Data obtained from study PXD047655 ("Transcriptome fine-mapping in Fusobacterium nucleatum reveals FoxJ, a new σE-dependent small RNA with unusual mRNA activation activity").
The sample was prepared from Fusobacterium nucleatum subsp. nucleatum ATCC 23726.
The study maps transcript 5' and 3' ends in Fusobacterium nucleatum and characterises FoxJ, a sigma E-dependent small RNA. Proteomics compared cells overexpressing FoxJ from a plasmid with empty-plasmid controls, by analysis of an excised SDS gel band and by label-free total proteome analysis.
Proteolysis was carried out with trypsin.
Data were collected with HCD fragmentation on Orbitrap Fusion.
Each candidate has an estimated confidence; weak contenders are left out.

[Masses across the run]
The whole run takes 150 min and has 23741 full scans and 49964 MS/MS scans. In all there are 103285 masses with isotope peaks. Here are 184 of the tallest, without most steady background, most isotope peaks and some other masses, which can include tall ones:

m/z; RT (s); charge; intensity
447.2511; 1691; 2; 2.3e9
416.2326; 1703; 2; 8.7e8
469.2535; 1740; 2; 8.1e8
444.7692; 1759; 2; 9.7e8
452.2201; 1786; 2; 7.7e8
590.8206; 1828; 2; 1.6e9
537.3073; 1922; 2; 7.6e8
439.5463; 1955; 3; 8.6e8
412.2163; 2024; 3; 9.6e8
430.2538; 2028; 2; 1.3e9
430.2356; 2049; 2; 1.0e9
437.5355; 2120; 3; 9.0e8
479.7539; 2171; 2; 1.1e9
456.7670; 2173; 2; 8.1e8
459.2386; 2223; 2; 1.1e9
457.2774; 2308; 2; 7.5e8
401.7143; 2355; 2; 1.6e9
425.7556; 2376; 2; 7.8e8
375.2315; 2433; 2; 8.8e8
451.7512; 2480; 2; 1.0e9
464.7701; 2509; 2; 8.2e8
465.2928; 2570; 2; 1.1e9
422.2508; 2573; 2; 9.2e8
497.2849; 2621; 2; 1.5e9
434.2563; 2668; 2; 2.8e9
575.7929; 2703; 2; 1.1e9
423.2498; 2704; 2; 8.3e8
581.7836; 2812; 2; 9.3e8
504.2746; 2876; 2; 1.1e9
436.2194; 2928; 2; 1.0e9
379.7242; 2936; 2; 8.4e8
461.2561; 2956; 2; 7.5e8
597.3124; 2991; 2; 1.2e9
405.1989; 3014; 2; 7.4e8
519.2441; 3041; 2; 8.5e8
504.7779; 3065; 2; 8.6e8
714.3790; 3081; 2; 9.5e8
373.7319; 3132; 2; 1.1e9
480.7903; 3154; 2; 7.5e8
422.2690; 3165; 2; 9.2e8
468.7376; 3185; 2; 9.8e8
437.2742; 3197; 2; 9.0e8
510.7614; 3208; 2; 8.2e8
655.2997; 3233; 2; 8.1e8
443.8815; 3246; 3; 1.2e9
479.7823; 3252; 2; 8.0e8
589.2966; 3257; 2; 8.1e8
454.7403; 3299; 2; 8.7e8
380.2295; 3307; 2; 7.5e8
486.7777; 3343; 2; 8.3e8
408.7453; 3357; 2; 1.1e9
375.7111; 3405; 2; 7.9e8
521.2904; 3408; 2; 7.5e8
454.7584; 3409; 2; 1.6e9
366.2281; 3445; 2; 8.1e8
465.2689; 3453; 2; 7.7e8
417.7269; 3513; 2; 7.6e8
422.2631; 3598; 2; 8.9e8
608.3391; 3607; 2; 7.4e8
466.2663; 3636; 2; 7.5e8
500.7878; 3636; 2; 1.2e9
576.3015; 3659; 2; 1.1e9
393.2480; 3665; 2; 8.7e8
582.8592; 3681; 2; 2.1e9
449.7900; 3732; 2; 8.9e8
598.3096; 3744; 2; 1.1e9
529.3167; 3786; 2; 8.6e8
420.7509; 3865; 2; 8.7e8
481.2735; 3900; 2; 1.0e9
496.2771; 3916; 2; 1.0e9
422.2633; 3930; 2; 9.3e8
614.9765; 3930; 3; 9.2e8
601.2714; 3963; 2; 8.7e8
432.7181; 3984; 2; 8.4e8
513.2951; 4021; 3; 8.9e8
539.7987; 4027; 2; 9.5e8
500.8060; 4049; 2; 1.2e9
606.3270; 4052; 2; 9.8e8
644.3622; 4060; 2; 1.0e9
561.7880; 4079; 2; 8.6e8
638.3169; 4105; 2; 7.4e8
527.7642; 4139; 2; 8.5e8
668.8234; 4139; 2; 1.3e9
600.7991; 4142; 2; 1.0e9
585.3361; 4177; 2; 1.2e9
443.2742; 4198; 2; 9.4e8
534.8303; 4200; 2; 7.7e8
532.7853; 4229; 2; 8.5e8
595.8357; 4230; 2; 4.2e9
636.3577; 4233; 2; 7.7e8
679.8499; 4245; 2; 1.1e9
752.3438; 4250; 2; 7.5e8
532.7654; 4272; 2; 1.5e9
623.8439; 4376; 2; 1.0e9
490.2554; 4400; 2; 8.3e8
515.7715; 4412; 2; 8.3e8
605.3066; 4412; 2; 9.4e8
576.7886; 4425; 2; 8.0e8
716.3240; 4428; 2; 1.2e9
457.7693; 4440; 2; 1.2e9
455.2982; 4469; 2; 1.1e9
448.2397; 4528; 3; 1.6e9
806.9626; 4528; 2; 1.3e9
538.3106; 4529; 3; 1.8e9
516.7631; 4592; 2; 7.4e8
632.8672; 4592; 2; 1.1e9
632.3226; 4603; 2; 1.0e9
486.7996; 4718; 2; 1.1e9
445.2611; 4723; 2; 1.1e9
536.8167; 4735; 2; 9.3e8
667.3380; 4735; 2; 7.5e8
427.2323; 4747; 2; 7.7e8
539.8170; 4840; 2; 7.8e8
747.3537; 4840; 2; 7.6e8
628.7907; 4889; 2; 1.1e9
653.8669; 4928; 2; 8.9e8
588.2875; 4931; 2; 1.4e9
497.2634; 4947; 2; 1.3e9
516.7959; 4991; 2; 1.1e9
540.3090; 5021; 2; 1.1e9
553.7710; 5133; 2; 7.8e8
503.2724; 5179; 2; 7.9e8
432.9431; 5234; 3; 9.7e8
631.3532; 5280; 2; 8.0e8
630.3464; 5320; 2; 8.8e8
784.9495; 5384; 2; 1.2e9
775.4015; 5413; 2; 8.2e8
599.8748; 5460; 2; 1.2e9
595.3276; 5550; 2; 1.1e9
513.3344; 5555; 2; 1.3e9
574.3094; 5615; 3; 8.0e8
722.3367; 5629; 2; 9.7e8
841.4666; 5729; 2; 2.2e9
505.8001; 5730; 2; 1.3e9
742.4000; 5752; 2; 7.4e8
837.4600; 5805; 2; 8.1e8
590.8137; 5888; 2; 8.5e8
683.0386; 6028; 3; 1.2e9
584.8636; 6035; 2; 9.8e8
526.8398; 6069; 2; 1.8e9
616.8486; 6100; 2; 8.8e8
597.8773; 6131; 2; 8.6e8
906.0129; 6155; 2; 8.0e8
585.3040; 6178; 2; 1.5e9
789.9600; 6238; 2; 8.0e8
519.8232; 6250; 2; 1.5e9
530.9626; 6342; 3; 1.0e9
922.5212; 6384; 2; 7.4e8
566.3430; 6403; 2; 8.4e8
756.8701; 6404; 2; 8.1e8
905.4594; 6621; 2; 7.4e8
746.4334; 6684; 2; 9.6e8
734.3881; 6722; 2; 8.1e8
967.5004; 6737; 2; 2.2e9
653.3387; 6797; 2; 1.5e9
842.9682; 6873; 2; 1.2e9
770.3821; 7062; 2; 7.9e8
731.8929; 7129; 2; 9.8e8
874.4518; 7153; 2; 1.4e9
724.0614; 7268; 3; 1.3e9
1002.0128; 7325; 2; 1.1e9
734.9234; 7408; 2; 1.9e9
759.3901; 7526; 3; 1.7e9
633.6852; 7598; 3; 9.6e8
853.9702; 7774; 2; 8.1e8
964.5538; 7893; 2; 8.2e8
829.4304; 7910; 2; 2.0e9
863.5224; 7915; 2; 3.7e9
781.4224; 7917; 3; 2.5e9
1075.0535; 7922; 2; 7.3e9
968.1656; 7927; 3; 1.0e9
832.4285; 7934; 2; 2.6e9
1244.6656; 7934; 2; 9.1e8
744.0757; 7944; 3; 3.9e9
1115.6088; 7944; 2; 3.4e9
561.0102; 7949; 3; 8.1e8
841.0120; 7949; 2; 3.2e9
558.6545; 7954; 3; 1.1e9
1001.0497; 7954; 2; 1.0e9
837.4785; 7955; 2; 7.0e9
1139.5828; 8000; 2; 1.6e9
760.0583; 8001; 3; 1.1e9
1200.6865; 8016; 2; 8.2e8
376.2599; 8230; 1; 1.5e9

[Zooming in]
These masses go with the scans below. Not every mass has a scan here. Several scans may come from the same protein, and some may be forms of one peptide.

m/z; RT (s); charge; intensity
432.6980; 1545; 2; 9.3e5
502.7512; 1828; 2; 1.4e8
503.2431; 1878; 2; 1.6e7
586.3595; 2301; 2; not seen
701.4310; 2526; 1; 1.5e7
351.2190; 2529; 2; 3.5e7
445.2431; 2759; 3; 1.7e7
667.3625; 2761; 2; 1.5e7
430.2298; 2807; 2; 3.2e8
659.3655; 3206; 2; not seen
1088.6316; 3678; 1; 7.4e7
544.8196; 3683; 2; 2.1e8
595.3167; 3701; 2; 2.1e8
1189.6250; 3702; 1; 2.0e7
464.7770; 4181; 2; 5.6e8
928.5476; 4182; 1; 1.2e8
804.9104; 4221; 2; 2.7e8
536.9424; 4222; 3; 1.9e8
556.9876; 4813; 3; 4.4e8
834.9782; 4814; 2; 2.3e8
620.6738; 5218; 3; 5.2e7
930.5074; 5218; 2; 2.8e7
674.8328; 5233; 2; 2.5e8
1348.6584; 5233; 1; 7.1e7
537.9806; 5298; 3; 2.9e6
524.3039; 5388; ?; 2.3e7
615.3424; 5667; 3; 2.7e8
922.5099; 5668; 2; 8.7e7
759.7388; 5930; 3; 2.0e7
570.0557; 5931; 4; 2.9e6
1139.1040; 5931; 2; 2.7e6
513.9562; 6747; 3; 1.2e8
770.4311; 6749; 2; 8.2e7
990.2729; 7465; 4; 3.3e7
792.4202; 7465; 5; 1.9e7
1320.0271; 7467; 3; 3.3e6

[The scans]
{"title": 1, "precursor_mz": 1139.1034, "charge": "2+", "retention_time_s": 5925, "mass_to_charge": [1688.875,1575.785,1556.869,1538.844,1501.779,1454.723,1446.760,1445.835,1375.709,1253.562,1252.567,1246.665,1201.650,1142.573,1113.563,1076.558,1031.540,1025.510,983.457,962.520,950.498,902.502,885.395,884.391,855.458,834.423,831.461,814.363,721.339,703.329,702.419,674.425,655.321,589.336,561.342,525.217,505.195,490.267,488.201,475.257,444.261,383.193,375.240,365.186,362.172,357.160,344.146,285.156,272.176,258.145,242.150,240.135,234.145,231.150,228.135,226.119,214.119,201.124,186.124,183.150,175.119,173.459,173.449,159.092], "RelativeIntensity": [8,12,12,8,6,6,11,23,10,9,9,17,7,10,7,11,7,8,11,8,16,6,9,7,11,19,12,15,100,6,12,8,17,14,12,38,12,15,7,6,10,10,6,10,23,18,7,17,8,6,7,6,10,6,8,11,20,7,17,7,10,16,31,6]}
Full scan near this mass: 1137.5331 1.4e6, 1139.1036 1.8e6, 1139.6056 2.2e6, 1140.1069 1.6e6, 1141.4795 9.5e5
Likeliest peptide: KVFDVIEAEGLNKLPVC[Carbamidomethyl]MSK (99%)
Source protein: Formate--tetrahydrofolate ligase (fhs, Q8RHF4)
Annotated peaks: 228.135 int. LN; 234.145 y2+; 285.156 int. GLN; 357.160 int. PVC[Carbamidomethyl]; 362.172 int. VFD; 365.186 y3+; 375.240 b3+; 475.257 int. FDVI; 488.201 int. PVC[Carbamidomethyl]M; 490.267 b4+; 525.217 y4+; 561.342 a5+; 589.336 b5+; 674.425 a6+; 702.419 b6+; 703.329 y6-H2O+; 721.339 y6+; 831.461 b7+; 834.423 y7+; 902.502 b8+; 962.520 y8+; 1031.540 b9+; 1076.558 y9+; 1201.650 b11+; 1246.665 y11+; 1375.709 y12+; 1556.869 b14+; 1575.785 y14+; 1688.875 y15+

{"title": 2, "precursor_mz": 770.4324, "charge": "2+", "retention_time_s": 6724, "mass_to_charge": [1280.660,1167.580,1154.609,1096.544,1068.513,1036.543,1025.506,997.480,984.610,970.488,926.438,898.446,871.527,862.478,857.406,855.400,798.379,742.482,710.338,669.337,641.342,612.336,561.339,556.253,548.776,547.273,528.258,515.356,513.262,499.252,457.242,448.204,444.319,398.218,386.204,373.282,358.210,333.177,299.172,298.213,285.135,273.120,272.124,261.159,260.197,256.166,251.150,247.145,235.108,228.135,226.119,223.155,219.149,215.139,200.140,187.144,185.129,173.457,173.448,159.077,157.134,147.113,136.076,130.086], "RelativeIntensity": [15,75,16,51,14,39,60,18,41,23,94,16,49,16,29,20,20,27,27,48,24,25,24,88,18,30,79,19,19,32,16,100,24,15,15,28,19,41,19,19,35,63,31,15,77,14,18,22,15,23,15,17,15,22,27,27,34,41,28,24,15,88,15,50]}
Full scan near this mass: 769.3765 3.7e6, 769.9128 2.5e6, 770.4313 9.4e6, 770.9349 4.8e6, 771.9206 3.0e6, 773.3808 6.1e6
Likeliest peptide: VGDFHIEGAVAALLK (99%)
Source protein: Formate--tetrahydrofolate ligase (fhs, Q8RHF4)
Annotated peaks: 130.086 y1-NH3+; 147.113 y1+; 157.134 int. AL-CO; 185.129 int. AL; 223.155 int. HI-CO; 228.135 int. GAV; 251.150 int. HI; 256.166 int. AAL; 260.197 y2+; 272.124 b3+; 285.135 int. FH; 298.213 int. ALL; 299.172 int. GAVA; 373.282 y3+; 398.218 int. FHI; 444.319 y4+; 513.262 b10++; 515.356 y5+; 528.258 a5+; 548.776 b11++; 556.253 b5+; 561.339 y11++; 641.342 a6+; 669.337 b6+; 742.482 y8+; 798.379 b7+; 855.400 b8+; 871.527 y9+; 898.446 a9+; 926.438 b9+; 984.610 y10+; 1025.506 b10+; 1096.544 b11+; 1167.580 b12+; 1280.660 b13+
Likely interfering peptide: SANIALLFYVDGEK, 2+, precursor 770.41. Ions: 159.077 b2+; 273.120 b3+; 333.177 y3+; 386.204 b4+; 448.204 y4+; 457.242 b5+; 547.273 y5+; 710.338 y6+; 857.406 y7+; 970.488 y8+; 1154.609 y10+

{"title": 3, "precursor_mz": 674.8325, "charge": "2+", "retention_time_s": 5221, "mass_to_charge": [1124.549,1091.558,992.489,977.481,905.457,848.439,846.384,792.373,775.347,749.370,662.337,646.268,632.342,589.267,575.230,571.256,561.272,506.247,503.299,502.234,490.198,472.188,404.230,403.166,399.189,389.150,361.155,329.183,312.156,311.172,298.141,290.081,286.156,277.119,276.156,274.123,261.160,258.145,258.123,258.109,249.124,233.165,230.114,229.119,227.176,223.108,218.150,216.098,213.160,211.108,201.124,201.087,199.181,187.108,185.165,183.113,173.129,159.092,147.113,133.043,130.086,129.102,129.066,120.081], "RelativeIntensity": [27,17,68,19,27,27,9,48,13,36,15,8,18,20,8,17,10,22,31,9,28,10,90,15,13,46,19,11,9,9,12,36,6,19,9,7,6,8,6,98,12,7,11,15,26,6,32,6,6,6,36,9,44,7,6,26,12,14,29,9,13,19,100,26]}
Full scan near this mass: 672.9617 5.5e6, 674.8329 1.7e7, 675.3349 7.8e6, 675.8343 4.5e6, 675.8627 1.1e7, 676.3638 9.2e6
Likeliest peptide: GAEVSLC[Carbamidomethyl]EVWAK (99%)
Source protein: Formate--tetrahydrofolate ligase (fhs, Q8RHF4)
Annotated peaks: 129.066 b2+; 129.102 y1-H2O+; 130.086 y1-NH3+; 133.043 imm C(cam); 147.113 y1+; 159.092 imm W; 187.108 int. VS; 201.087 int. AE; 201.124 y2-NH3+; 211.108 int. EV-H2O; 218.150 y2+; 229.119 int. EV; 230.114 a3+; 258.109 b3+; 258.123 int. WA; 274.123 int. LC[Carbamidomethyl]; 286.156 int. VW; 290.081 int. C[Carbamidomethyl]E; 361.155 int. SLC[Carbamidomethyl]; 389.150 int. C[Carbamidomethyl]EV; 403.166 int. LC[Carbamidomethyl]E; 404.230 y3+; 490.198 int. SLC[Carbamidomethyl]E; 502.234 int. LC[Carbamidomethyl]EV; 503.299 y4+; 575.230 int. C[Carbamidomethyl]EVW; 632.342 y5+; 775.347 y6-NH3+; 792.373 y6+; 905.457 y7+; 992.489 y8+; 1091.558 y9+

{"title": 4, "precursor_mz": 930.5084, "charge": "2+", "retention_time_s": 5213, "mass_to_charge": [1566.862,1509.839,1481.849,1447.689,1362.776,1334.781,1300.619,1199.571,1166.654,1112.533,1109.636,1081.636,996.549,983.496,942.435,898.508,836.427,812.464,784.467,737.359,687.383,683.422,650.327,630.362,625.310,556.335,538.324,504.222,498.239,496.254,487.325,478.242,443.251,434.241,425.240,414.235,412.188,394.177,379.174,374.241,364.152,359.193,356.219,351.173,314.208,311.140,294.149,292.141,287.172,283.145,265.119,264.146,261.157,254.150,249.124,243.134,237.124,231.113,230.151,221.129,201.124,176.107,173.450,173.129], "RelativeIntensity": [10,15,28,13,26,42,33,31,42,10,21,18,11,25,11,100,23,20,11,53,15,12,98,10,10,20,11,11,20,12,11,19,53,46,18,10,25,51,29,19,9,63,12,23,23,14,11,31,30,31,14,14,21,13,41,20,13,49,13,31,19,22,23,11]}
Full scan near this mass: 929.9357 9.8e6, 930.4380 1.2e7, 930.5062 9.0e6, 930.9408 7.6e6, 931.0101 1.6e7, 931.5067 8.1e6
Likeliest peptide: LSAAAIREPSLGPVFGM[Oxidation]K (99%)
Source protein: Formate--tetrahydrofolate ligase (fhs, Q8RHF4)
Annotated peaks: 173.129 a2+; 201.124 b2+; 230.151 y2-CH4SO+; 254.150 b3-H2O+; 287.172 y3-CH4SO+; 294.149 y2+; 351.173 y3+; 414.235 b5+; 434.241 y4-CH4SO+; 498.239 y4+; 630.362 y6-CH4SO+; 683.422 b7+; 687.383 y7-CH4SO+; 784.467 a8+; 812.464 b8+; 898.508 precursor-CH4SO++; 996.549 b10+; 1081.636 a11+; 1109.636 b11+; 1166.654 b12+; 1334.781 a14+; 1362.776 b14+; 1481.849 a15+; 1509.839 b15+; 1566.862 b16+
Likely interfering peptide: FTYFTSEFVSPGHPDK, 2+, precursor 929.94. Ions: 249.124 b2+; 359.193 y3+; 412.188 b3+; 496.254 y4+; 650.327 y6+; 737.359 y7+; 836.427 y8+; 983.496 y9+; 1112.533 y10+; 1199.571 y11+; 1300.619 y12+; 1447.689 y13+

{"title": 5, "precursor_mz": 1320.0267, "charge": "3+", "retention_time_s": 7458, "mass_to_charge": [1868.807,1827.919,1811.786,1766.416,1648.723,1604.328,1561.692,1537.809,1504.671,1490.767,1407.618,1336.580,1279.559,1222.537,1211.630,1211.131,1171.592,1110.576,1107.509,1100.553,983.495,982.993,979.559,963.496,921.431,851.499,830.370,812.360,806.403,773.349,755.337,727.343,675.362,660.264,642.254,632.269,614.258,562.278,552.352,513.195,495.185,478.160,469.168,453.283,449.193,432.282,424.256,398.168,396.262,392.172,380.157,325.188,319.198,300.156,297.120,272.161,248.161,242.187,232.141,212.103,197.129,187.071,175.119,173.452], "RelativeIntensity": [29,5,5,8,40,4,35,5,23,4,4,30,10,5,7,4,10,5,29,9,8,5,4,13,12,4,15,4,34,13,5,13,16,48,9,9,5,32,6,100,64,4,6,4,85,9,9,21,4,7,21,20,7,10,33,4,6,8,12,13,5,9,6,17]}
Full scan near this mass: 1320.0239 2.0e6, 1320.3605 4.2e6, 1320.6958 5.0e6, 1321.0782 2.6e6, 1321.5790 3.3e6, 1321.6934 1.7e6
Likeliest peptide: DAIKPNLVQTLENTPVFIHGGPFANIAHGC[Carbamidomethyl]NSILATK (90%)
Source protein: Formate--tetrahydrofolate ligase (fhs, Q8RHF4)
Annotated peaks: 187.071 b2+; 248.161 y2+; 272.161 a3+; 300.156 b3+; 319.198 y3+; 432.282 y4+; 851.499 b8+; 963.496 y9+; 979.559 b9+; 982.993 y19++; 983.495 y19++ iso1; 1100.553 y10+; 1171.592 y11+; 1211.131 y23++; 1211.630 y23++ iso1; 1827.919 y18+

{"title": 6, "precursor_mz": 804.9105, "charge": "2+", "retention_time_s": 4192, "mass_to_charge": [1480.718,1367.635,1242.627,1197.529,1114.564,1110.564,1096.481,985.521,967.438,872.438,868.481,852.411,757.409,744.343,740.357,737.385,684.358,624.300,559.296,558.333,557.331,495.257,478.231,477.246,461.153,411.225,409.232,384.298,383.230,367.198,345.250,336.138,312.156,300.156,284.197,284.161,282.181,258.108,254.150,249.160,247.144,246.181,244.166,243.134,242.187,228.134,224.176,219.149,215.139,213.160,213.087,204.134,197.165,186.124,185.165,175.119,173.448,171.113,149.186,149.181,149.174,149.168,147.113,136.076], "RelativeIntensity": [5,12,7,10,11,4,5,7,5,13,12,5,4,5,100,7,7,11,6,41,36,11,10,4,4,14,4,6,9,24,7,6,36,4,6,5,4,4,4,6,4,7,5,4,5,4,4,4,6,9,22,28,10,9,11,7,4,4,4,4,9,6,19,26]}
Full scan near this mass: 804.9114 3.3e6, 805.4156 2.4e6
Likeliest peptide: KLGLTEDDIEQYGK (99%)
Source protein: Formate--tetrahydrofolate ligase (fhs, Q8RHF4)
Annotated peaks: 136.076 imm Y; 147.113 y1+; 186.124 y2-H2O+; 204.134 y2+; 224.176 b2-H2O+; 242.187 b2+; 282.181 b3-NH3+; 284.197 int. LGL; 367.198 y3+; 461.153 int. TEDD; 477.246 y4-H2O+; 478.231 y4-NH3+; 495.257 y4+; 624.300 y5+; 737.385 y6+; 757.409 b7+; 852.411 y7+; 872.438 b8+; 967.438 y8+; 985.521 b9+; 1096.481 y9+; 1114.564 b10+; 1197.529 y10+; 1242.627 b11+; 1367.635 y12+; 1480.718 y13+

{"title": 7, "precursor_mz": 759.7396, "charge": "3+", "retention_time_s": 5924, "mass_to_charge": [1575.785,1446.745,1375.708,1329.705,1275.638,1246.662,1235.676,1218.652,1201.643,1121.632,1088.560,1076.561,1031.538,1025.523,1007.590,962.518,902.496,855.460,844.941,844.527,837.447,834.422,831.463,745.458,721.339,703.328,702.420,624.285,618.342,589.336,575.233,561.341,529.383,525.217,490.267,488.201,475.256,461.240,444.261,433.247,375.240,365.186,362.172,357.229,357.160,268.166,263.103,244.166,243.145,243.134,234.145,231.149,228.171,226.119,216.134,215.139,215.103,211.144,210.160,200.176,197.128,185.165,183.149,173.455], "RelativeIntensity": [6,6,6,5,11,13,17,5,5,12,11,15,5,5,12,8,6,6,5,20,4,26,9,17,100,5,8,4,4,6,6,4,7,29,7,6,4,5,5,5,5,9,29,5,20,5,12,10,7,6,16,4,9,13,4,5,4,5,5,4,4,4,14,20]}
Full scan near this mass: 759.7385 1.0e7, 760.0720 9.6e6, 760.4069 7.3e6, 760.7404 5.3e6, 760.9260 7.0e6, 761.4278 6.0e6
Same neutral mass as scan 1, in a different charge state and at about the same time. The peaks in common include that scan's y4+, y6+, y7+, y8+, y9+, y11+, y12+ and y14+.
Likeliest peptide: KVFDVIEAEGLNKLPVC[Carbamidomethyl]MSK (99%)
Source protein: Formate--tetrahydrofolate ligase (fhs, Q8RHF4)
Annotated peaks: 197.128 int. PV; 200.176 a2+; 210.160 b2-H2O+; 211.144 b2-NH3+; 215.103 int. DV; 215.139 int. IE-CO; 216.134 y2-H2O+; 228.171 b2+; 234.145 y2+; 243.134 int. IE; 243.145 int. NK; 263.103 int. FD; 357.160 int. PVC[Carbamidomethyl]; 357.229 b3-H2O+; 362.172 int. VFD; 365.186 y3+; 375.240 b3+; 461.240 int. VFDV; 475.256 int. FDVI; 488.201 int. PVC[Carbamidomethyl]M; 490.267 b4+; 525.217 y4+; 561.341 a5+; 575.233 int. PVC[Carbamidomethyl]MS; 589.336 b5+; 624.285 y5+; 702.420 b6+; 703.328 y6-H2O+; 721.339 y6+; 831.463 b7+; 834.422 y7+; 844.941 y15++; 902.496 b8+; 962.518 y8+; 1025.523 y18++; 1031.538 b9+; 1076.561 y9+; 1088.560 b10+; 1201.643 b11+; 1246.662 y11+; 1375.708 y12+; 1446.745 y13+; 1575.785 y14+

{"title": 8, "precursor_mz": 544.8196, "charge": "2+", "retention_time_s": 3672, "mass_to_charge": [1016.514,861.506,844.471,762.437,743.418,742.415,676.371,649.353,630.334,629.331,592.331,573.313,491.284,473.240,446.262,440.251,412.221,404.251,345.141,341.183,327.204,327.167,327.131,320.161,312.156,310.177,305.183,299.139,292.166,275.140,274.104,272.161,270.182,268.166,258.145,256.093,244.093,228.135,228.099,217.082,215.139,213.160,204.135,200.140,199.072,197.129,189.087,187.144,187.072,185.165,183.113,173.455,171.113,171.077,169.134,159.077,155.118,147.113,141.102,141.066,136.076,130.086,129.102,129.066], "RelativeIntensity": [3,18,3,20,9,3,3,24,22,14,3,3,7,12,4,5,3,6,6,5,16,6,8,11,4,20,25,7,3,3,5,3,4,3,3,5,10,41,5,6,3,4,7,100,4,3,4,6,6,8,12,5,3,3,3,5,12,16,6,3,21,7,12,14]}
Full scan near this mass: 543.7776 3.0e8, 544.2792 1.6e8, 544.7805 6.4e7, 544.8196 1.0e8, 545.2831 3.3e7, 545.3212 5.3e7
Likeliest peptide: NIVIGTSVTGK (99%)
Source protein: Formate--tetrahydrofolate ligase (fhs, Q8RHF4)
Annotated peaks: 129.102 y1-H2O+; 130.086 y1-NH3+; 141.066 int. GT-H2O; 147.113 y1+; 159.077 int. GT; 171.077 int. TS-H2O; 171.113 int. IG; 185.165 int. IV-CO; 189.087 int. TS; 200.140 a2+; 204.135 y2+; 213.160 int. IV; 228.135 b2+; 258.145 int. VTG; 270.182 int. VIG; 272.161 int. IGT; 305.183 y3+; 310.177 b3-NH3+; 327.204 b3+; 404.251 y4+; 491.284 y5+; 592.331 y6+; 649.353 y7+; 762.437 y8+; 861.506 y9+
Likely interfering peptide: AGDTIGVYYK, 2+, precursor 543.78. Ions: 129.066 b2+; 244.093 b3+; 345.141 b4+; 473.240 y3+; 629.331 y5+; 742.415 y6+

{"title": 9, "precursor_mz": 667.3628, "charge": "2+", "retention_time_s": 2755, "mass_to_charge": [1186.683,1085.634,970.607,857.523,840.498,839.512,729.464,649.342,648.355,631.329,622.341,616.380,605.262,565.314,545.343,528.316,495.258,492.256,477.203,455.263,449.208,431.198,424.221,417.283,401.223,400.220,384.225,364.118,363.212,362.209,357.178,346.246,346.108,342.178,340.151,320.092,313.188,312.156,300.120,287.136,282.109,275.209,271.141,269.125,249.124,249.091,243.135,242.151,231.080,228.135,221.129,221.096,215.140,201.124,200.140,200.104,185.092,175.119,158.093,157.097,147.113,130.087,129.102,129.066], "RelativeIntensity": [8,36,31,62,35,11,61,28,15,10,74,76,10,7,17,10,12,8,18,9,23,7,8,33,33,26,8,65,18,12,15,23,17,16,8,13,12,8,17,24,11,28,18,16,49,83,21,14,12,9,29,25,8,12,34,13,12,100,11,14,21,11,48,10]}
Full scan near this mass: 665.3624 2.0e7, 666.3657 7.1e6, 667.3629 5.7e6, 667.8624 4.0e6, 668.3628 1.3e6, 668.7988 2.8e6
Likeliest peptide: M[Oxidation]TDIQIAQAAKK (99%)
Source protein: Formate--tetrahydrofolate ligase (fhs, Q8RHF4)
Annotated peaks: 129.102 y1-H2O+; 130.087 y1-NH3+; 147.113 y1+; 185.092 b2-CH4SO+; 200.104 int. AQ; 200.140 int. AK; 221.096 a2+; 231.080 b2-H2O+; 242.151 int. IQ; 249.091 b2+; 271.141 int. AQA; 275.209 y2+; 300.120 b3-CH4SO+; 313.188 int. QIA; 342.178 int. AQAA; 346.108 b3-H2O+; 346.246 y3+; 357.178 int. DIQ; 364.118 b3+; 384.225 int. IAQA; 417.283 y4+; 449.208 a4+; 477.203 b4+; 528.316 y5-NH3+; 545.343 y5+; 605.262 b5+; 616.380 y6+; 729.464 y7+; 840.498 y8-NH3+; 857.523 y8+; 970.607 y9+; 1085.634 y10+; 1186.683 y11+

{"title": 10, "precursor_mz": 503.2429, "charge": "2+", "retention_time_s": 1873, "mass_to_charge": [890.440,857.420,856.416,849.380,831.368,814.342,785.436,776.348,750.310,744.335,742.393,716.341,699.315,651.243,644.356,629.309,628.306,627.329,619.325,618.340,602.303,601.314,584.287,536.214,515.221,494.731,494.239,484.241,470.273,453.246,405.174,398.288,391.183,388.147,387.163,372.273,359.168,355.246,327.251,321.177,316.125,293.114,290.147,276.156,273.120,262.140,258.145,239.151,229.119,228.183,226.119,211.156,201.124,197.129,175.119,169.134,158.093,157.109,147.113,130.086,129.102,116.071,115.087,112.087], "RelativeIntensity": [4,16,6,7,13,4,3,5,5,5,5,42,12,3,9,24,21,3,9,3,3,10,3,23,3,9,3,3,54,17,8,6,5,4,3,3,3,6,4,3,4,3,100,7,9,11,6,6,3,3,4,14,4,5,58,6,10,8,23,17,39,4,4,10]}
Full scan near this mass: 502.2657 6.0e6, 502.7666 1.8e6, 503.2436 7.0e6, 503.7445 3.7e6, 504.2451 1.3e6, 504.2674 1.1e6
Likeliest peptide: RVVDMN[Deamidated]DR (99%)
Source protein: Formate--tetrahydrofolate ligase (fhs, Q8RHF4)
Annotated peaks: 112.087 imm R-NH3; 157.109 y1-H2O+; 158.093 y1-NH3+; 175.119 y1+; 228.183 a2+; 239.151 b2-NH3+; 273.120 y2-NH3+; 290.147 y2+; 327.251 a3+; 355.246 b3+; 387.163 y3-H2O+; 388.147 y3-NH3+; 405.174 y3+; 453.246 b4-NH3+; 470.273 b4+; 494.239 precursor-H2O++; 494.731 precursor-NH3++; 536.214 y4+; 584.287 b5-NH3+; 601.314 b5+; 651.243 y5+; 699.315 b6-NH3+; 716.341 b6+; 750.310 y6+; 814.342 b7-NH3+; 831.368 b7+; 849.380 y7+

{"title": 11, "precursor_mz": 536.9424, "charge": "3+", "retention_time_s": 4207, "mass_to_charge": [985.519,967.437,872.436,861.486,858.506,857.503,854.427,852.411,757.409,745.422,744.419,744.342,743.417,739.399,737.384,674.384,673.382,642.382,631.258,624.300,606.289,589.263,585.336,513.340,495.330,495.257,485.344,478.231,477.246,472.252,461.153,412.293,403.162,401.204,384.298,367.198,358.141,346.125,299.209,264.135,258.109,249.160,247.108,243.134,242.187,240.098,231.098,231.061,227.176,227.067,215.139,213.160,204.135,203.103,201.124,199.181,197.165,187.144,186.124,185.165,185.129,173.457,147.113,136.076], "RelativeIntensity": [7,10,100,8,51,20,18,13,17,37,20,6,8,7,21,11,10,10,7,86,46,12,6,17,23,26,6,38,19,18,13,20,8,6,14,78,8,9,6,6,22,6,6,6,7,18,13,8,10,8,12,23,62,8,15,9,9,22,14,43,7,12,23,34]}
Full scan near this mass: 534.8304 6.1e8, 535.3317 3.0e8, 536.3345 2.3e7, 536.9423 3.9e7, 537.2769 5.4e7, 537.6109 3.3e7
Same neutral mass as scan 6, at another charge and at about the same time. The peaks in common include scan 6's y1+, y2+, y3+, y4+, y5+, y6+, y7+ and y8+.
Likeliest peptide: KLGLTEDDIEQYGK (99%)
Source protein: Formate--tetrahydrofolate ligase (fhs, Q8RHF4)
Annotated peaks: 136.076 imm Y; 147.113 y1+; 186.124 y2-H2O+; 187.144 int. LT-CO; 203.103 int. TE-CO; 204.135 y2+; 215.139 int. LT; 231.061 int. DD; 231.098 int. TE; 240.098 int. EQ-H2O; 242.187 b2+; 243.134 int. IE; 258.109 int. EQ; 299.209 b3+; 346.125 int. TED; 367.198 y3+; 384.298 a4+; 401.204 int. GLTE; 412.293 b4+; 461.153 int. TEDD; 477.246 y4-H2O+; 478.231 y4-NH3+; 485.344 a5+; 495.257 y4+; 495.330 b5-H2O+; 513.340 b5+; 606.289 y5-H2O+; 624.300 y5+; 642.382 b6+; 737.384 y6+; 739.399 b7-H2O+; 757.409 b7+; 852.411 y7+; 854.427 b8-H2O+; 872.436 b8+; 967.437 y8+; 985.519 b9+

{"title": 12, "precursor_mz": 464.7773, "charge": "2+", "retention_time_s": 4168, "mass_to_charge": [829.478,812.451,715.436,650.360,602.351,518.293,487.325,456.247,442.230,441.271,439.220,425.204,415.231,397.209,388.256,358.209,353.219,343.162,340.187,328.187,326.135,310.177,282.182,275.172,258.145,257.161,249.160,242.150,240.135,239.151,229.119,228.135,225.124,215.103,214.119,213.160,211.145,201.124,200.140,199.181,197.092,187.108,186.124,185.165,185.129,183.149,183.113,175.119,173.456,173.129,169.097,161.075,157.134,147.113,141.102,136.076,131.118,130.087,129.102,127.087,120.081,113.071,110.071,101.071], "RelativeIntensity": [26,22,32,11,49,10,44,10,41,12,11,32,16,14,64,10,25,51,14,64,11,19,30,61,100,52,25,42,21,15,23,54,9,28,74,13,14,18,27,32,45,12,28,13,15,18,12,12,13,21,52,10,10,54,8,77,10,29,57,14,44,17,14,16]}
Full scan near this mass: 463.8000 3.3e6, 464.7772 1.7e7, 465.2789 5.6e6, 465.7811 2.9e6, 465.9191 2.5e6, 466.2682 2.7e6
Likeliest peptide: VNLDVLQK (99%)
Source protein: Formate--tetrahydrofolate ligase (fhs, Q8RHF4)
Annotated peaks: 101.071 imm Q; 129.102 y1-H2O+; 130.087 y1-NH3+; 147.113 y1+; 186.124 a2+; 197.092 b2-NH3+; 214.119 b2+; 257.161 y2-H2O+; 258.145 y2-NH3+; 275.172 y2+; 310.177 b3-NH3+; 328.187 int. LDV; 343.162 int. NLD; 388.256 y3+; 425.204 b4-NH3+; 441.271 int. LDVL; 442.230 b4+; 456.247 int. DVLQ; 487.325 y4+; 602.351 y5+; 715.436 y6+; 812.451 y7-NH3+; 829.478 y7+

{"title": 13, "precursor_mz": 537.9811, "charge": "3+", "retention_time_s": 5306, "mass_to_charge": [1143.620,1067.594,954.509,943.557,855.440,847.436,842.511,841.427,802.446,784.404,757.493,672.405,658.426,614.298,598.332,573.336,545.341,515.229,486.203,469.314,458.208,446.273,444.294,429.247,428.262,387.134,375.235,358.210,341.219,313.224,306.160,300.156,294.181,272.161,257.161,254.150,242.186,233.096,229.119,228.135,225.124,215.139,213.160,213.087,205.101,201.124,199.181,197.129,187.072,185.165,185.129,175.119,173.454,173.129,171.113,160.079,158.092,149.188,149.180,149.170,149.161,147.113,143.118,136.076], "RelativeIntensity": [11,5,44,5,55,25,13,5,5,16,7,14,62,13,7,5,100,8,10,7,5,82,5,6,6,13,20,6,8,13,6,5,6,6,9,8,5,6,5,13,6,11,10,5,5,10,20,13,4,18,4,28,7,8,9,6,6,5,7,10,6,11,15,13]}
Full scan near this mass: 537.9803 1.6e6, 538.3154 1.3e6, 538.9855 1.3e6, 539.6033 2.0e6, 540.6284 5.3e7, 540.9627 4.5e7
Likeliest peptide: LGGLKPDCAVIVATVR (50%); or LGGIKPDCAVIVATVR (50%)
I/L variants: identical fragment masses.
Source protein: Formate--tetrahydrofolate ligase (fhs, Q8RHF4)
Annotated peaks for the leading candidate: 143.118 a2+; 158.092 y1-NH3+; 171.113 b2+; 173.129 int. TV-CO; 175.119 y1+; 185.165 int. VI-CO; 201.124 int. TV; 213.087 int. PD; 213.160 int. VI; 228.135 b3+; 242.186 int. LK; 254.150 int. VAT-H2O; 257.161 y2-NH3+; 272.161 int. VAT; 313.224 a4+; 341.219 b4+; 358.210 y3-NH3+; 375.235 y3+; 387.134 int. PDCA; 428.262 y4-H2O+; 429.247 y4-NH3+; 446.273 y4+; 469.314 b5+; 486.203 int. PDCAV; 545.341 y5+; 658.426 y6+; 757.493 y7+; 784.404 b8+; 855.440 b9+; 954.509 b10+; 1067.594 b11+; 1143.620 y11+

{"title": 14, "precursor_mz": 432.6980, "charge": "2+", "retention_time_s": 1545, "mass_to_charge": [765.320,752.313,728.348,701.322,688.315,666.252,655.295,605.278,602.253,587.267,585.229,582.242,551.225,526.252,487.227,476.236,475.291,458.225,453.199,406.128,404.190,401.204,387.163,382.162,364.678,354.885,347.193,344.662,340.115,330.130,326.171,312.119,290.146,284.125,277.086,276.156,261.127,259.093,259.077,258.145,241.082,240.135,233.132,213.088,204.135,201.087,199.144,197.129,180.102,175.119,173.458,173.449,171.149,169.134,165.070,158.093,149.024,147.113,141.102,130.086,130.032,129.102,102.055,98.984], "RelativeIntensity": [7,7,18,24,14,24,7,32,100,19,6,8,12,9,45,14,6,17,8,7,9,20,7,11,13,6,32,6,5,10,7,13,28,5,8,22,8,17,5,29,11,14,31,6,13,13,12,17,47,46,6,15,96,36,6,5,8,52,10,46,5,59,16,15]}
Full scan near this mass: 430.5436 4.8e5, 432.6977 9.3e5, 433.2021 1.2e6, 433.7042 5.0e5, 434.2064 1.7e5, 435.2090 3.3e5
Likeliest peptide: VVDM[Oxidation]NDR (99%)
Source protein: Formate--tetrahydrofolate ligase (fhs, Q8RHF4)
Annotated peaks: 158.093 y1-NH3+; 171.149 a2+; 175.119 y1+; 199.144 b2+; 290.146 y2+; 387.163 y3-NH3+; 404.190 y3+; 487.227 y4-CH4SO+; 551.225 y4+; 602.253 y5-CH4SO+; 666.252 y5+; 701.322 y6-CH4SO+; 765.320 y6+

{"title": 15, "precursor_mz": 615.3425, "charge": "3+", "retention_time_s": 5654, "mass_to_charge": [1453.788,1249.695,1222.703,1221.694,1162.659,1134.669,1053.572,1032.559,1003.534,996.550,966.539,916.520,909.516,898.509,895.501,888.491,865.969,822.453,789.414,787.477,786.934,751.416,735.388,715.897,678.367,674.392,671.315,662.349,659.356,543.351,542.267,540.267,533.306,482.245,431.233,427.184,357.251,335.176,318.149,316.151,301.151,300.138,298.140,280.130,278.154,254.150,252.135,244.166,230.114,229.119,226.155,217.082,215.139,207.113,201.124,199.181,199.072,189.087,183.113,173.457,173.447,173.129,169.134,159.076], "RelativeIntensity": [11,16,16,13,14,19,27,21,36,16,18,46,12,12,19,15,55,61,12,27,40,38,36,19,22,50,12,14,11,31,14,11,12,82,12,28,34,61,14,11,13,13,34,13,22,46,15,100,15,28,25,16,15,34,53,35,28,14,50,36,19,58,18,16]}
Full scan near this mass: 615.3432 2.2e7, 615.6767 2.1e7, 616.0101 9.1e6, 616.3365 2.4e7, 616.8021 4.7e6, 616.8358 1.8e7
Compared with scan 4, this peptide measures about 16.00 Da lighter. Recurring here: scan 4's b2+ and b10+. Moved by the same mass: scan 4's y2+ to 278.154, y3+ to 335.176, y4+ to 482.245.
Likeliest peptide: LSAAAIREPSLGPVFGMK (99%)
Source protein: Formate--tetrahydrofolate ligase (fhs, Q8RHF4)
Annotated peaks: 159.076 int. SA; 173.129 a2+; 183.113 b2-H2O+; 201.124 b2+; 230.114 int. SAA; 244.166 a3+; 254.150 b3-H2O+; 278.154 y2+; 301.151 int. SAAA; 318.149 y3-NH3+; 335.176 y3+; 482.245 y4+; 659.356 y12++; 678.367 y6+; 715.897 y13++; 735.388 y7+; 751.416 y14++; 786.934 y15++; 822.453 y16++; 865.969 y17++; 909.516 b9+; 996.550 b10+; 1032.559 y10+
Likely interfering peptide: ESVELMSVLPK, 2+, precursor 616.33. Ions: 217.082 b2+; 316.151 b3+; 357.251 y3+; 543.351 y5+; 674.392 y6+; 787.477 y7+; 916.520 y8+

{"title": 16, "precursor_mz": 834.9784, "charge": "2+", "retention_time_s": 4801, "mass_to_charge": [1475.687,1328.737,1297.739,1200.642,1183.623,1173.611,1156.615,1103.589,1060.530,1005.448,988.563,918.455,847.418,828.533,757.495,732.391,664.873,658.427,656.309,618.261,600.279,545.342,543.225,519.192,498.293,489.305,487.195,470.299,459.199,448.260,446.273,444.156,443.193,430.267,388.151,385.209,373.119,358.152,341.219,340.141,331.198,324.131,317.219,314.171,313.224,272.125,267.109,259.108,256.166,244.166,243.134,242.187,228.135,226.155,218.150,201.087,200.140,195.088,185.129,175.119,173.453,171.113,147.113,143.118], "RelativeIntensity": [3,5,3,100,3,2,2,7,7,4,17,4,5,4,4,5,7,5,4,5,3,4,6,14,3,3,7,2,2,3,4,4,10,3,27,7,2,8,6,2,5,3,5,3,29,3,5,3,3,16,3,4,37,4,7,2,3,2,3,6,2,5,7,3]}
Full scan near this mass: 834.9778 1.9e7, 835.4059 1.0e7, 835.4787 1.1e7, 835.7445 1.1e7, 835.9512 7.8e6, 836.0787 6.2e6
Likeliest peptide: LGGLKPDC[Carbamidomethyl]AVIVATVR (50%); or LGGIKPDC[Carbamidomethyl]AVIVATVR (50%)
I/L variants: identical fragment masses.
Source protein: Formate--tetrahydrofolate ligase (fhs, Q8RHF4)
Annotated peaks for the leading candidate: 143.118 a2+; 171.113 b2+; 175.119 y1+; 200.140 a3+; 226.155 int. KP; 228.135 b3+; 242.187 int. LK; 313.224 a4+; 341.219 b4+; 373.119 int. PDC[Carbamidomethyl]; 444.156 int. PDC[Carbamidomethyl]A; 446.273 y4+; 543.225 int. PDC[Carbamidomethyl]AV; 545.342 y5+; 656.309 int. PDC[Carbamidomethyl]AVI; 658.427 y6+; 664.873 y12++; 757.495 y7+; 828.533 y8+; 988.563 y9+; 1103.589 y10+; 1183.623 y11-NH3+; 1200.642 y11+; 1328.737 y12+

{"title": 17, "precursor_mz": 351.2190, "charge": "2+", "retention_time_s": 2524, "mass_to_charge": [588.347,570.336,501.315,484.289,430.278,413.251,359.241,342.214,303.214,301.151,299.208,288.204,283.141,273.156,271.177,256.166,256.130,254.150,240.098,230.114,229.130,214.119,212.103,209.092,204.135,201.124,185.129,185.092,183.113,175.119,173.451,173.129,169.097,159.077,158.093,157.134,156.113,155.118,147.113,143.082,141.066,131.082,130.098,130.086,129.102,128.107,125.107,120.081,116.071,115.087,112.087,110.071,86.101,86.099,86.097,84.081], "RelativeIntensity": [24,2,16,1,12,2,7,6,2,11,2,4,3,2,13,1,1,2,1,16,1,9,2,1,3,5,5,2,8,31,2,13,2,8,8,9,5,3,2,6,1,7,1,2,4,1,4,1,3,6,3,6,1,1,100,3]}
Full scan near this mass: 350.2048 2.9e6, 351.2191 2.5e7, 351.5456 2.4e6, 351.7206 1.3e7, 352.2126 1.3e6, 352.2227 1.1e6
Likeliest peptide: LSAAAIR (99%)
Source protein: Formate--tetrahydrofolate ligase (fhs, Q8RHF4)
Annotated peaks: 86.097 imm L/I; 112.087 imm R-NH3; 115.087 int. AA-CO; 131.082 int. SA-CO; 141.066 int. SA-H2O; 143.082 int. AA; 157.134 int. AI-CO; 158.093 y1-NH3+; 159.077 int. SA; 173.129 a2+; 175.119 y1+; 183.113 b2-H2O+; 185.129 int. AI; 201.124 b2+; 212.103 int. SAA-H2O; 214.119 int. AAA; 230.114 int. SAA; 254.150 b3-H2O+; 256.166 int. AAI; 271.177 y2-NH3+; 288.204 y2+; 301.151 int. SAAA; 342.214 precursor-H2O++; 359.241 y3+; 413.251 y4-NH3+; 430.278 y4+; 484.289 y5-NH3+; 501.315 y5+; 570.336 y6-H2O+; 588.347 y6+

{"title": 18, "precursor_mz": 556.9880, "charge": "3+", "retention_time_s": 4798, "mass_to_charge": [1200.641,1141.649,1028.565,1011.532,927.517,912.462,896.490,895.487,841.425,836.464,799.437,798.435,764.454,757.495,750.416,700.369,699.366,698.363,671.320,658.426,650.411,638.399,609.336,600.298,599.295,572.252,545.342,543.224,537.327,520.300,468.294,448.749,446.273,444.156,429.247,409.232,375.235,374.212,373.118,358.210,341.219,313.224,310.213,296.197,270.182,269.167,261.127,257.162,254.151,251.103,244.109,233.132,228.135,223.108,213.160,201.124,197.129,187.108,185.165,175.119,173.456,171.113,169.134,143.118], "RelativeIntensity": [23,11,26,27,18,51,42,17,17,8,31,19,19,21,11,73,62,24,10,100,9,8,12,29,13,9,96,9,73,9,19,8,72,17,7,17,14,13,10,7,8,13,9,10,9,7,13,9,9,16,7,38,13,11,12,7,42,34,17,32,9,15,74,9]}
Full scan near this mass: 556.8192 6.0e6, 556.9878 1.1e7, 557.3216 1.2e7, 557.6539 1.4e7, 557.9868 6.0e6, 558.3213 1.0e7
Likeliest peptide: LGGLKPDC[Carbamidomethyl]AVIVATVR (50%); or LGGIKPDC[Carbamidomethyl]AVIVATVR (50%)
I/L variants: identical fragment masses.
Source protein: Formate--tetrahydrofolate ligase (fhs, Q8RHF4)
Annotated peaks for the leading candidate: 143.118 a2+; 171.113 b2+; 175.119 y1+; 228.135 b3+; 257.162 y2-NH3+; 313.224 a4+; 341.219 b4+; 358.210 y3-NH3+; 373.118 int. PDC[Carbamidomethyl]; 375.235 y3+; 429.247 y4-NH3+; 444.156 int. PDC[Carbamidomethyl]A; 446.273 y4+; 543.224 int. PDC[Carbamidomethyl]AV; 545.342 y5+; 658.426 y6+; 757.495 y7+; 841.425 b8+; 912.462 b9+; 1011.532 b10+; 1200.641 y11+
Likely interfering peptide: M[Oxidation]LIGVLTYNIPHRK, 3+, precursor 557.65. Ions: 261.127 b2+; 374.212 b3+; 537.327 y4+; 650.411 y5+; 764.454 y6+; 927.517 y7+; 1028.565 y8+; 1141.649 y9+

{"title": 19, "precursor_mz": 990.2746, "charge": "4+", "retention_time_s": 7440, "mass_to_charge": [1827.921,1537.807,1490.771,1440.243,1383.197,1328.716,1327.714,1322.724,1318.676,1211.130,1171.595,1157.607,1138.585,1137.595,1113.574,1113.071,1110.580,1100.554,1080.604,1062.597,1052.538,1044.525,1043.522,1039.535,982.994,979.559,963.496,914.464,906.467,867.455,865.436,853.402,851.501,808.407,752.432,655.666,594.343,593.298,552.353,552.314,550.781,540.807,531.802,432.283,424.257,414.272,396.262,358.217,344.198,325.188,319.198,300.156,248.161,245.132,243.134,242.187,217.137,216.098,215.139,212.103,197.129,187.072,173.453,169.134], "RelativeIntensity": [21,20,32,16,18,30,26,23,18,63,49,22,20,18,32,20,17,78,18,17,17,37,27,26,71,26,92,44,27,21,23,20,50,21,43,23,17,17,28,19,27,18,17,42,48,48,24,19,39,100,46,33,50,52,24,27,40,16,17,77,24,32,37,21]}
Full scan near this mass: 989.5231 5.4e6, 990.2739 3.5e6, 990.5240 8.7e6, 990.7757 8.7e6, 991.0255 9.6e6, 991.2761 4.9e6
Same neutral mass as scan 5, in a different charge state and at about the same time. Shared peaks include scan 5's y3+, y4+, y9+, y10+, y11+, y18+, y19++ and y23++.
Likeliest peptide: DAIKPNLVQTLENTPVFIHGGPFANIAHGC[Carbamidomethyl]NSILATK (99%)
Source protein: Formate--tetrahydrofolate ligase (fhs, Q8RHF4)
Annotated peaks: 169.134 int. PV-CO; 187.072 b2+; 197.129 int. PV; 212.103 int. PN; 215.139 int. TL; 216.098 int. NT; 242.187 int. IK; 243.134 int. LE; 248.161 y2+; 300.156 b3+; 319.198 y3+; 325.188 int. PNL; 344.198 int. PVF; 414.272 y4-H2O+; 424.257 int. PNLV; 432.283 y4+; 531.802 b10-H2O++; 540.807 b10++; 550.781 y10++; 552.314 int. PNLVQ; 594.343 int. PVFIH; 655.666 y19+++; 752.432 b7+; 851.501 b8+; 906.467 y8+; 914.464 y18++; 963.496 y9+; 979.559 b9+; 982.994 y19++; 1039.535 y20++; 1062.597 b10-H2O+; 1080.604 b10+; 1100.554 y10+; 1113.071 y21++; 1113.574 y21++ iso1; 1138.585 b32+++; 1171.595 y11+; 1211.130 y23++; 1318.676 y25++; 1322.724 b12+; 1383.197 y26++; 1827.921 y18+

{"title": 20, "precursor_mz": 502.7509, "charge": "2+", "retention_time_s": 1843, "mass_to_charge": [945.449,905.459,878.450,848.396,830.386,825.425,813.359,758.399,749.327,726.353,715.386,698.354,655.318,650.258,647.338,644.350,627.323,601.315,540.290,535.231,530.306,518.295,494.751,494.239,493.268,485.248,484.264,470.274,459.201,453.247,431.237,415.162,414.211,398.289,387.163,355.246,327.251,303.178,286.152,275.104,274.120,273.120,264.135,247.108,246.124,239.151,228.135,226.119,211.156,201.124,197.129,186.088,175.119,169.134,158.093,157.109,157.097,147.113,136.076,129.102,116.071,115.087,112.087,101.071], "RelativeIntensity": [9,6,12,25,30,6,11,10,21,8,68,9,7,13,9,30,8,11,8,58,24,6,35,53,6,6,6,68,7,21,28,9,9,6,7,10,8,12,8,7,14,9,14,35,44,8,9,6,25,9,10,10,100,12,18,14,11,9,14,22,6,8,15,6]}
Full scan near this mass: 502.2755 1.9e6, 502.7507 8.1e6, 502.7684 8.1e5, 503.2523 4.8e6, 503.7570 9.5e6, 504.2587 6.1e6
Relative to scan 10, the neutral mass is about 0.98 Da lighter. Shared peaks include that scan's b3+, b4+, b5+ and y1+. Shifted by that mass: that scan's b7+ to 830.386, y4+ to 535.231, y5+ to 650.258, y6+ to 749.327, y7+ to 848.396.
Likeliest peptide: RVVDMNDR (99%)
Source protein: Formate--tetrahydrofolate ligase (fhs, Q8RHF4)
Annotated peaks: 112.087 imm R-NH3; 157.109 y1-H2O+; 158.093 y1-NH3+; 175.119 y1+; 239.151 b2-NH3+; 273.120 y2-NH3+; 327.251 a3+; 355.246 b3+; 387.163 y3-NH3+; 453.247 b4-NH3+; 470.274 b4+; 494.239 precursor-NH3++; 535.231 y4+; 601.315 b5+; 650.258 y5+; 749.327 y6+; 813.359 b7-NH3+; 830.386 b7+; 848.396 y7+

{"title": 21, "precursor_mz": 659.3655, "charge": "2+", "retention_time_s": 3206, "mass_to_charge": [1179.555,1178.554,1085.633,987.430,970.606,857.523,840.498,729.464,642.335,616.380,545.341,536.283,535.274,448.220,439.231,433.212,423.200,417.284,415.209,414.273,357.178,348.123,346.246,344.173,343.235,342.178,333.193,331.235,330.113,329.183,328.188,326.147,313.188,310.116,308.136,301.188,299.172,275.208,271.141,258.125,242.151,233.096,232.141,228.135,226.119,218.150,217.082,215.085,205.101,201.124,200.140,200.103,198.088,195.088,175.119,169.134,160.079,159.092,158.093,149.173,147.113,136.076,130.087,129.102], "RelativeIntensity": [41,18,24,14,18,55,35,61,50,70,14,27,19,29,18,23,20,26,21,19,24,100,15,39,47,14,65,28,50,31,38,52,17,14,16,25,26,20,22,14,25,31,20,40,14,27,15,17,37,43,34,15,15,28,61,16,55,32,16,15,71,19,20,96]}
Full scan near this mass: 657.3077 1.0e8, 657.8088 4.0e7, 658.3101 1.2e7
Against scan 9, this peptide measures about 15.99 Da lighter. The peaks in common include that scan's y3+, y4+, y5+, y6+, y7+, y8+, y9+ and y10+. Shifted by that mass: scan 9's b2+ to 233.096, b3+ to 348.123.
Likeliest peptide: MTDIQIAQAAKK (99%)
Source protein: Formate--tetrahydrofolate ligase (fhs, Q8RHF4)
Annotated peaks: 129.102 y1-H2O+; 130.087 y1-NH3+; 147.113 y1+; 205.101 a2+; 215.085 b2-H2O+; 233.096 b2+; 271.141 int. AQA; 275.208 y2+; 313.188 int. QIA; 330.113 b3-H2O+; 342.178 int. AQAA; 346.246 y3+; 348.123 b3+; 357.178 int. DIQ; 417.284 y4+; 545.341 y5+; 616.380 y6+; 729.464 y7+; 840.498 y8-NH3+; 857.523 y8+; 970.606 y9+; 1085.633 y10+

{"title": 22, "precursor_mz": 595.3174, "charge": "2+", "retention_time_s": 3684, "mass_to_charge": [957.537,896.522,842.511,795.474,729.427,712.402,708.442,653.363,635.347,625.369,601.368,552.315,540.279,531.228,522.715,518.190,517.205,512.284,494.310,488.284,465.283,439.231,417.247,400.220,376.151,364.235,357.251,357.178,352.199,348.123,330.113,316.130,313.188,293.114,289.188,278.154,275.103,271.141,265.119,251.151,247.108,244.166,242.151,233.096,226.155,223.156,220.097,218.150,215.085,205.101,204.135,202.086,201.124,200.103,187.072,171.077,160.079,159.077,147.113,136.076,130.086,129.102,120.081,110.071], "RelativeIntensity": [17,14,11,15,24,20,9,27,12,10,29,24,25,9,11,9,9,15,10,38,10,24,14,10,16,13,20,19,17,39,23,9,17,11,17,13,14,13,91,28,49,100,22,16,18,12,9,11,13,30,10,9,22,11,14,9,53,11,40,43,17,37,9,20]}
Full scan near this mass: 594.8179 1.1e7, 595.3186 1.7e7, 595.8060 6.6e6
Against scan 21, the neutral mass is about 128.10 Da lighter. The peaks in common include scan 21's b2+, b3+ and y1+. Shifted by that mass: that scan's y3+ to 218.150 (y2+ here), y4+ to 289.188 (y3+ here), y5+ to 417.247 (y4+ here), y6+ to 488.284 (y5+ here), y7+ to 601.368 (y6+ here).
Likeliest peptide: MTDIQIAQAAK (99%)
Source protein: Formate--tetrahydrofolate ligase (fhs, Q8RHF4)
Annotated peaks: 129.102 y1-H2O+; 130.086 y1-NH3+; 147.113 y1+; 201.124 y2-NH3+; 205.101 a2+; 215.085 b2-H2O+; 218.150 y2+; 233.096 b2+; 271.141 int. AQA; 289.188 y3+; 313.188 int. QIA; 330.113 b3-H2O+; 348.123 b3+; 357.178 int. DIQ; 400.220 y4-NH3+; 417.247 y4+; 488.284 y5+; 601.368 y6+; 712.402 y7-NH3+; 729.427 y7+; 842.511 y8+; 957.537 y9+
Likely interfering peptide: EYTSTLHLPK, 2+, precursor 594.82. Ions: 244.166 y2+; 293.114 b2+; 357.251 y3+; 494.310 y4+; 708.442 y6+; 795.474 y7+; 896.522 y8+

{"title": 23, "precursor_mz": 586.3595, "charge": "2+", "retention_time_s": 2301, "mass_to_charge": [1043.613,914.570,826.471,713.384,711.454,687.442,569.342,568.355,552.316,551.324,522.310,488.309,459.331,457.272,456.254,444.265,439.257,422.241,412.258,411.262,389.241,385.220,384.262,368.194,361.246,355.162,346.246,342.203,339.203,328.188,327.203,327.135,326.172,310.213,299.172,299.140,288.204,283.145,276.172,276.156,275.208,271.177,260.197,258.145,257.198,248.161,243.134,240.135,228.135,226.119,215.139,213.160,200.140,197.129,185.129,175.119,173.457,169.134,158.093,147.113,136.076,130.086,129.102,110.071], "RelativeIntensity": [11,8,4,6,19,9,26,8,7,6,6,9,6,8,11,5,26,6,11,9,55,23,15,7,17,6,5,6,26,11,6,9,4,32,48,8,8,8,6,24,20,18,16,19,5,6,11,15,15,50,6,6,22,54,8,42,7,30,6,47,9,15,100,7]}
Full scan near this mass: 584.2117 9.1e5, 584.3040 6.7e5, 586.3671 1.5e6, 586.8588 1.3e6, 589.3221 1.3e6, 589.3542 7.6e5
Likeliest peptide: KENIVEIAKK (90%)
Source protein: Formate--tetrahydrofolate ligase (fhs, Q8RHF4)
Annotated peaks: 129.102 y1-H2O+; 130.086 y1-NH3+; 147.113 y1+; 240.135 b2-H2O+; 257.198 y2-H2O+; 258.145 b2+; 275.208 y2+; 346.246 y3+; 355.162 b3-NH3+; 459.331 y4+; 522.310 y9++; 687.442 y6+; 713.384 b6+; 826.471 b7+; 914.570 y8+; 1043.613 y9+

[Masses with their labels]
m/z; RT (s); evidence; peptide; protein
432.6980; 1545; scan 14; VVDM[Oxidation]NDR; fhs
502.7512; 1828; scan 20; RVVDMNDR; fhs
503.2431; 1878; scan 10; RVVDMN[Deamidated]DR; fhs
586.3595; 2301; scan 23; KENIVEIAKK; fhs
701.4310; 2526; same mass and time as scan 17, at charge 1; LSAAAIR; fhs
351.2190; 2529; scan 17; LSAAAIR; fhs
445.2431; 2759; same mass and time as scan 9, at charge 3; M[Oxidation]TDIQIAQAAKK; fhs
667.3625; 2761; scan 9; M[Oxidation]TDIQIAQAAKK; fhs
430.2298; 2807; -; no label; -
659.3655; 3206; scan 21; MTDIQIAQAAKK; fhs
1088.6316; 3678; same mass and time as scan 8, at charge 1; NIVIGTSVTGK; fhs
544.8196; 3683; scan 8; NIVIGTSVTGK; fhs
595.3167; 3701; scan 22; MTDIQIAQAAK; fhs
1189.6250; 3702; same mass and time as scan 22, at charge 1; MTDIQIAQAAK; fhs
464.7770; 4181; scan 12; VNLDVLQK; fhs
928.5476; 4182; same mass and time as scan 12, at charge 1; VNLDVLQK; fhs
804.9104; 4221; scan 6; KLGLTEDDIEQYGK; fhs
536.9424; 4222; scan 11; KLGLTEDDIEQYGK; fhs
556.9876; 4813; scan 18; LGGLKPDC[Carbamidomethyl]AVIVATVR (I or L uncertain); fhs
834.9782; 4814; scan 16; LGGLKPDC[Carbamidomethyl]AVIVATVR (I or L uncertain); fhs
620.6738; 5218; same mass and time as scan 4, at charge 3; LSAAAIREPSLGPVFGM[Oxidation]K; fhs
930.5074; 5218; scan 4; LSAAAIREPSLGPVFGM[Oxidation]K; fhs
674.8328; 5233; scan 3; GAEVSLC[Carbamidomethyl]EVWAK; fhs
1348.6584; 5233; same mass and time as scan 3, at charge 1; GAEVSLC[Carbamidomethyl]EVWAK; fhs
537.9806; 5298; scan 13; LGGLKPDCAVIVATVR (I or L uncertain); fhs
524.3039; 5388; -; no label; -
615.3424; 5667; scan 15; LSAAAIREPSLGPVFGMK; fhs
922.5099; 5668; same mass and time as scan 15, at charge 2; LSAAAIREPSLGPVFGMK; fhs
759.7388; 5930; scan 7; KVFDVIEAEGLNKLPVC[Carbamidomethyl]MSK; fhs
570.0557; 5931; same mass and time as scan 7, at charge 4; KVFDVIEAEGLNKLPVC[Carbamidomethyl]MSK; fhs
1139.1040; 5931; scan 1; KVFDVIEAEGLNKLPVC[Carbamidomethyl]MSK; fhs
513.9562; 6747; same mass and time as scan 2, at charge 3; VGDFHIEGAVAALLK; fhs
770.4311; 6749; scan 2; VGDFHIEGAVAALLK; fhs
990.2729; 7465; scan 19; DAIKPNLVQTLENTPVFIHGGPFANIAHGC[Carbamidomethyl]NSILATK; fhs
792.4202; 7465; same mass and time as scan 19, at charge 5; DAIKPNLVQTLENTPVFIHGGPFANIAHGC[Carbamidomethyl]NSILATK; fhs
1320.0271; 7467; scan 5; DAIKPNLVQTLENTPVFIHGGPFANIAHGC[Carbamidomethyl]NSILATK; fhs

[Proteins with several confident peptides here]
- Scans 1, 2, 3, 4, 5, 6, 7, 8, 9, 10, 11, 12, 13, 14, 15, 16, 17, 18, 19, 20, 21, 22 and 23: 15 peptides of Formate--tetrahydrofolate ligase (fhs, Q8RHF4). These scans cover residues 1-34, 39-46, 86-103, 163-170, 219-229, 233-284, 315-330, 388-399 and 457-476 of its 544 residues.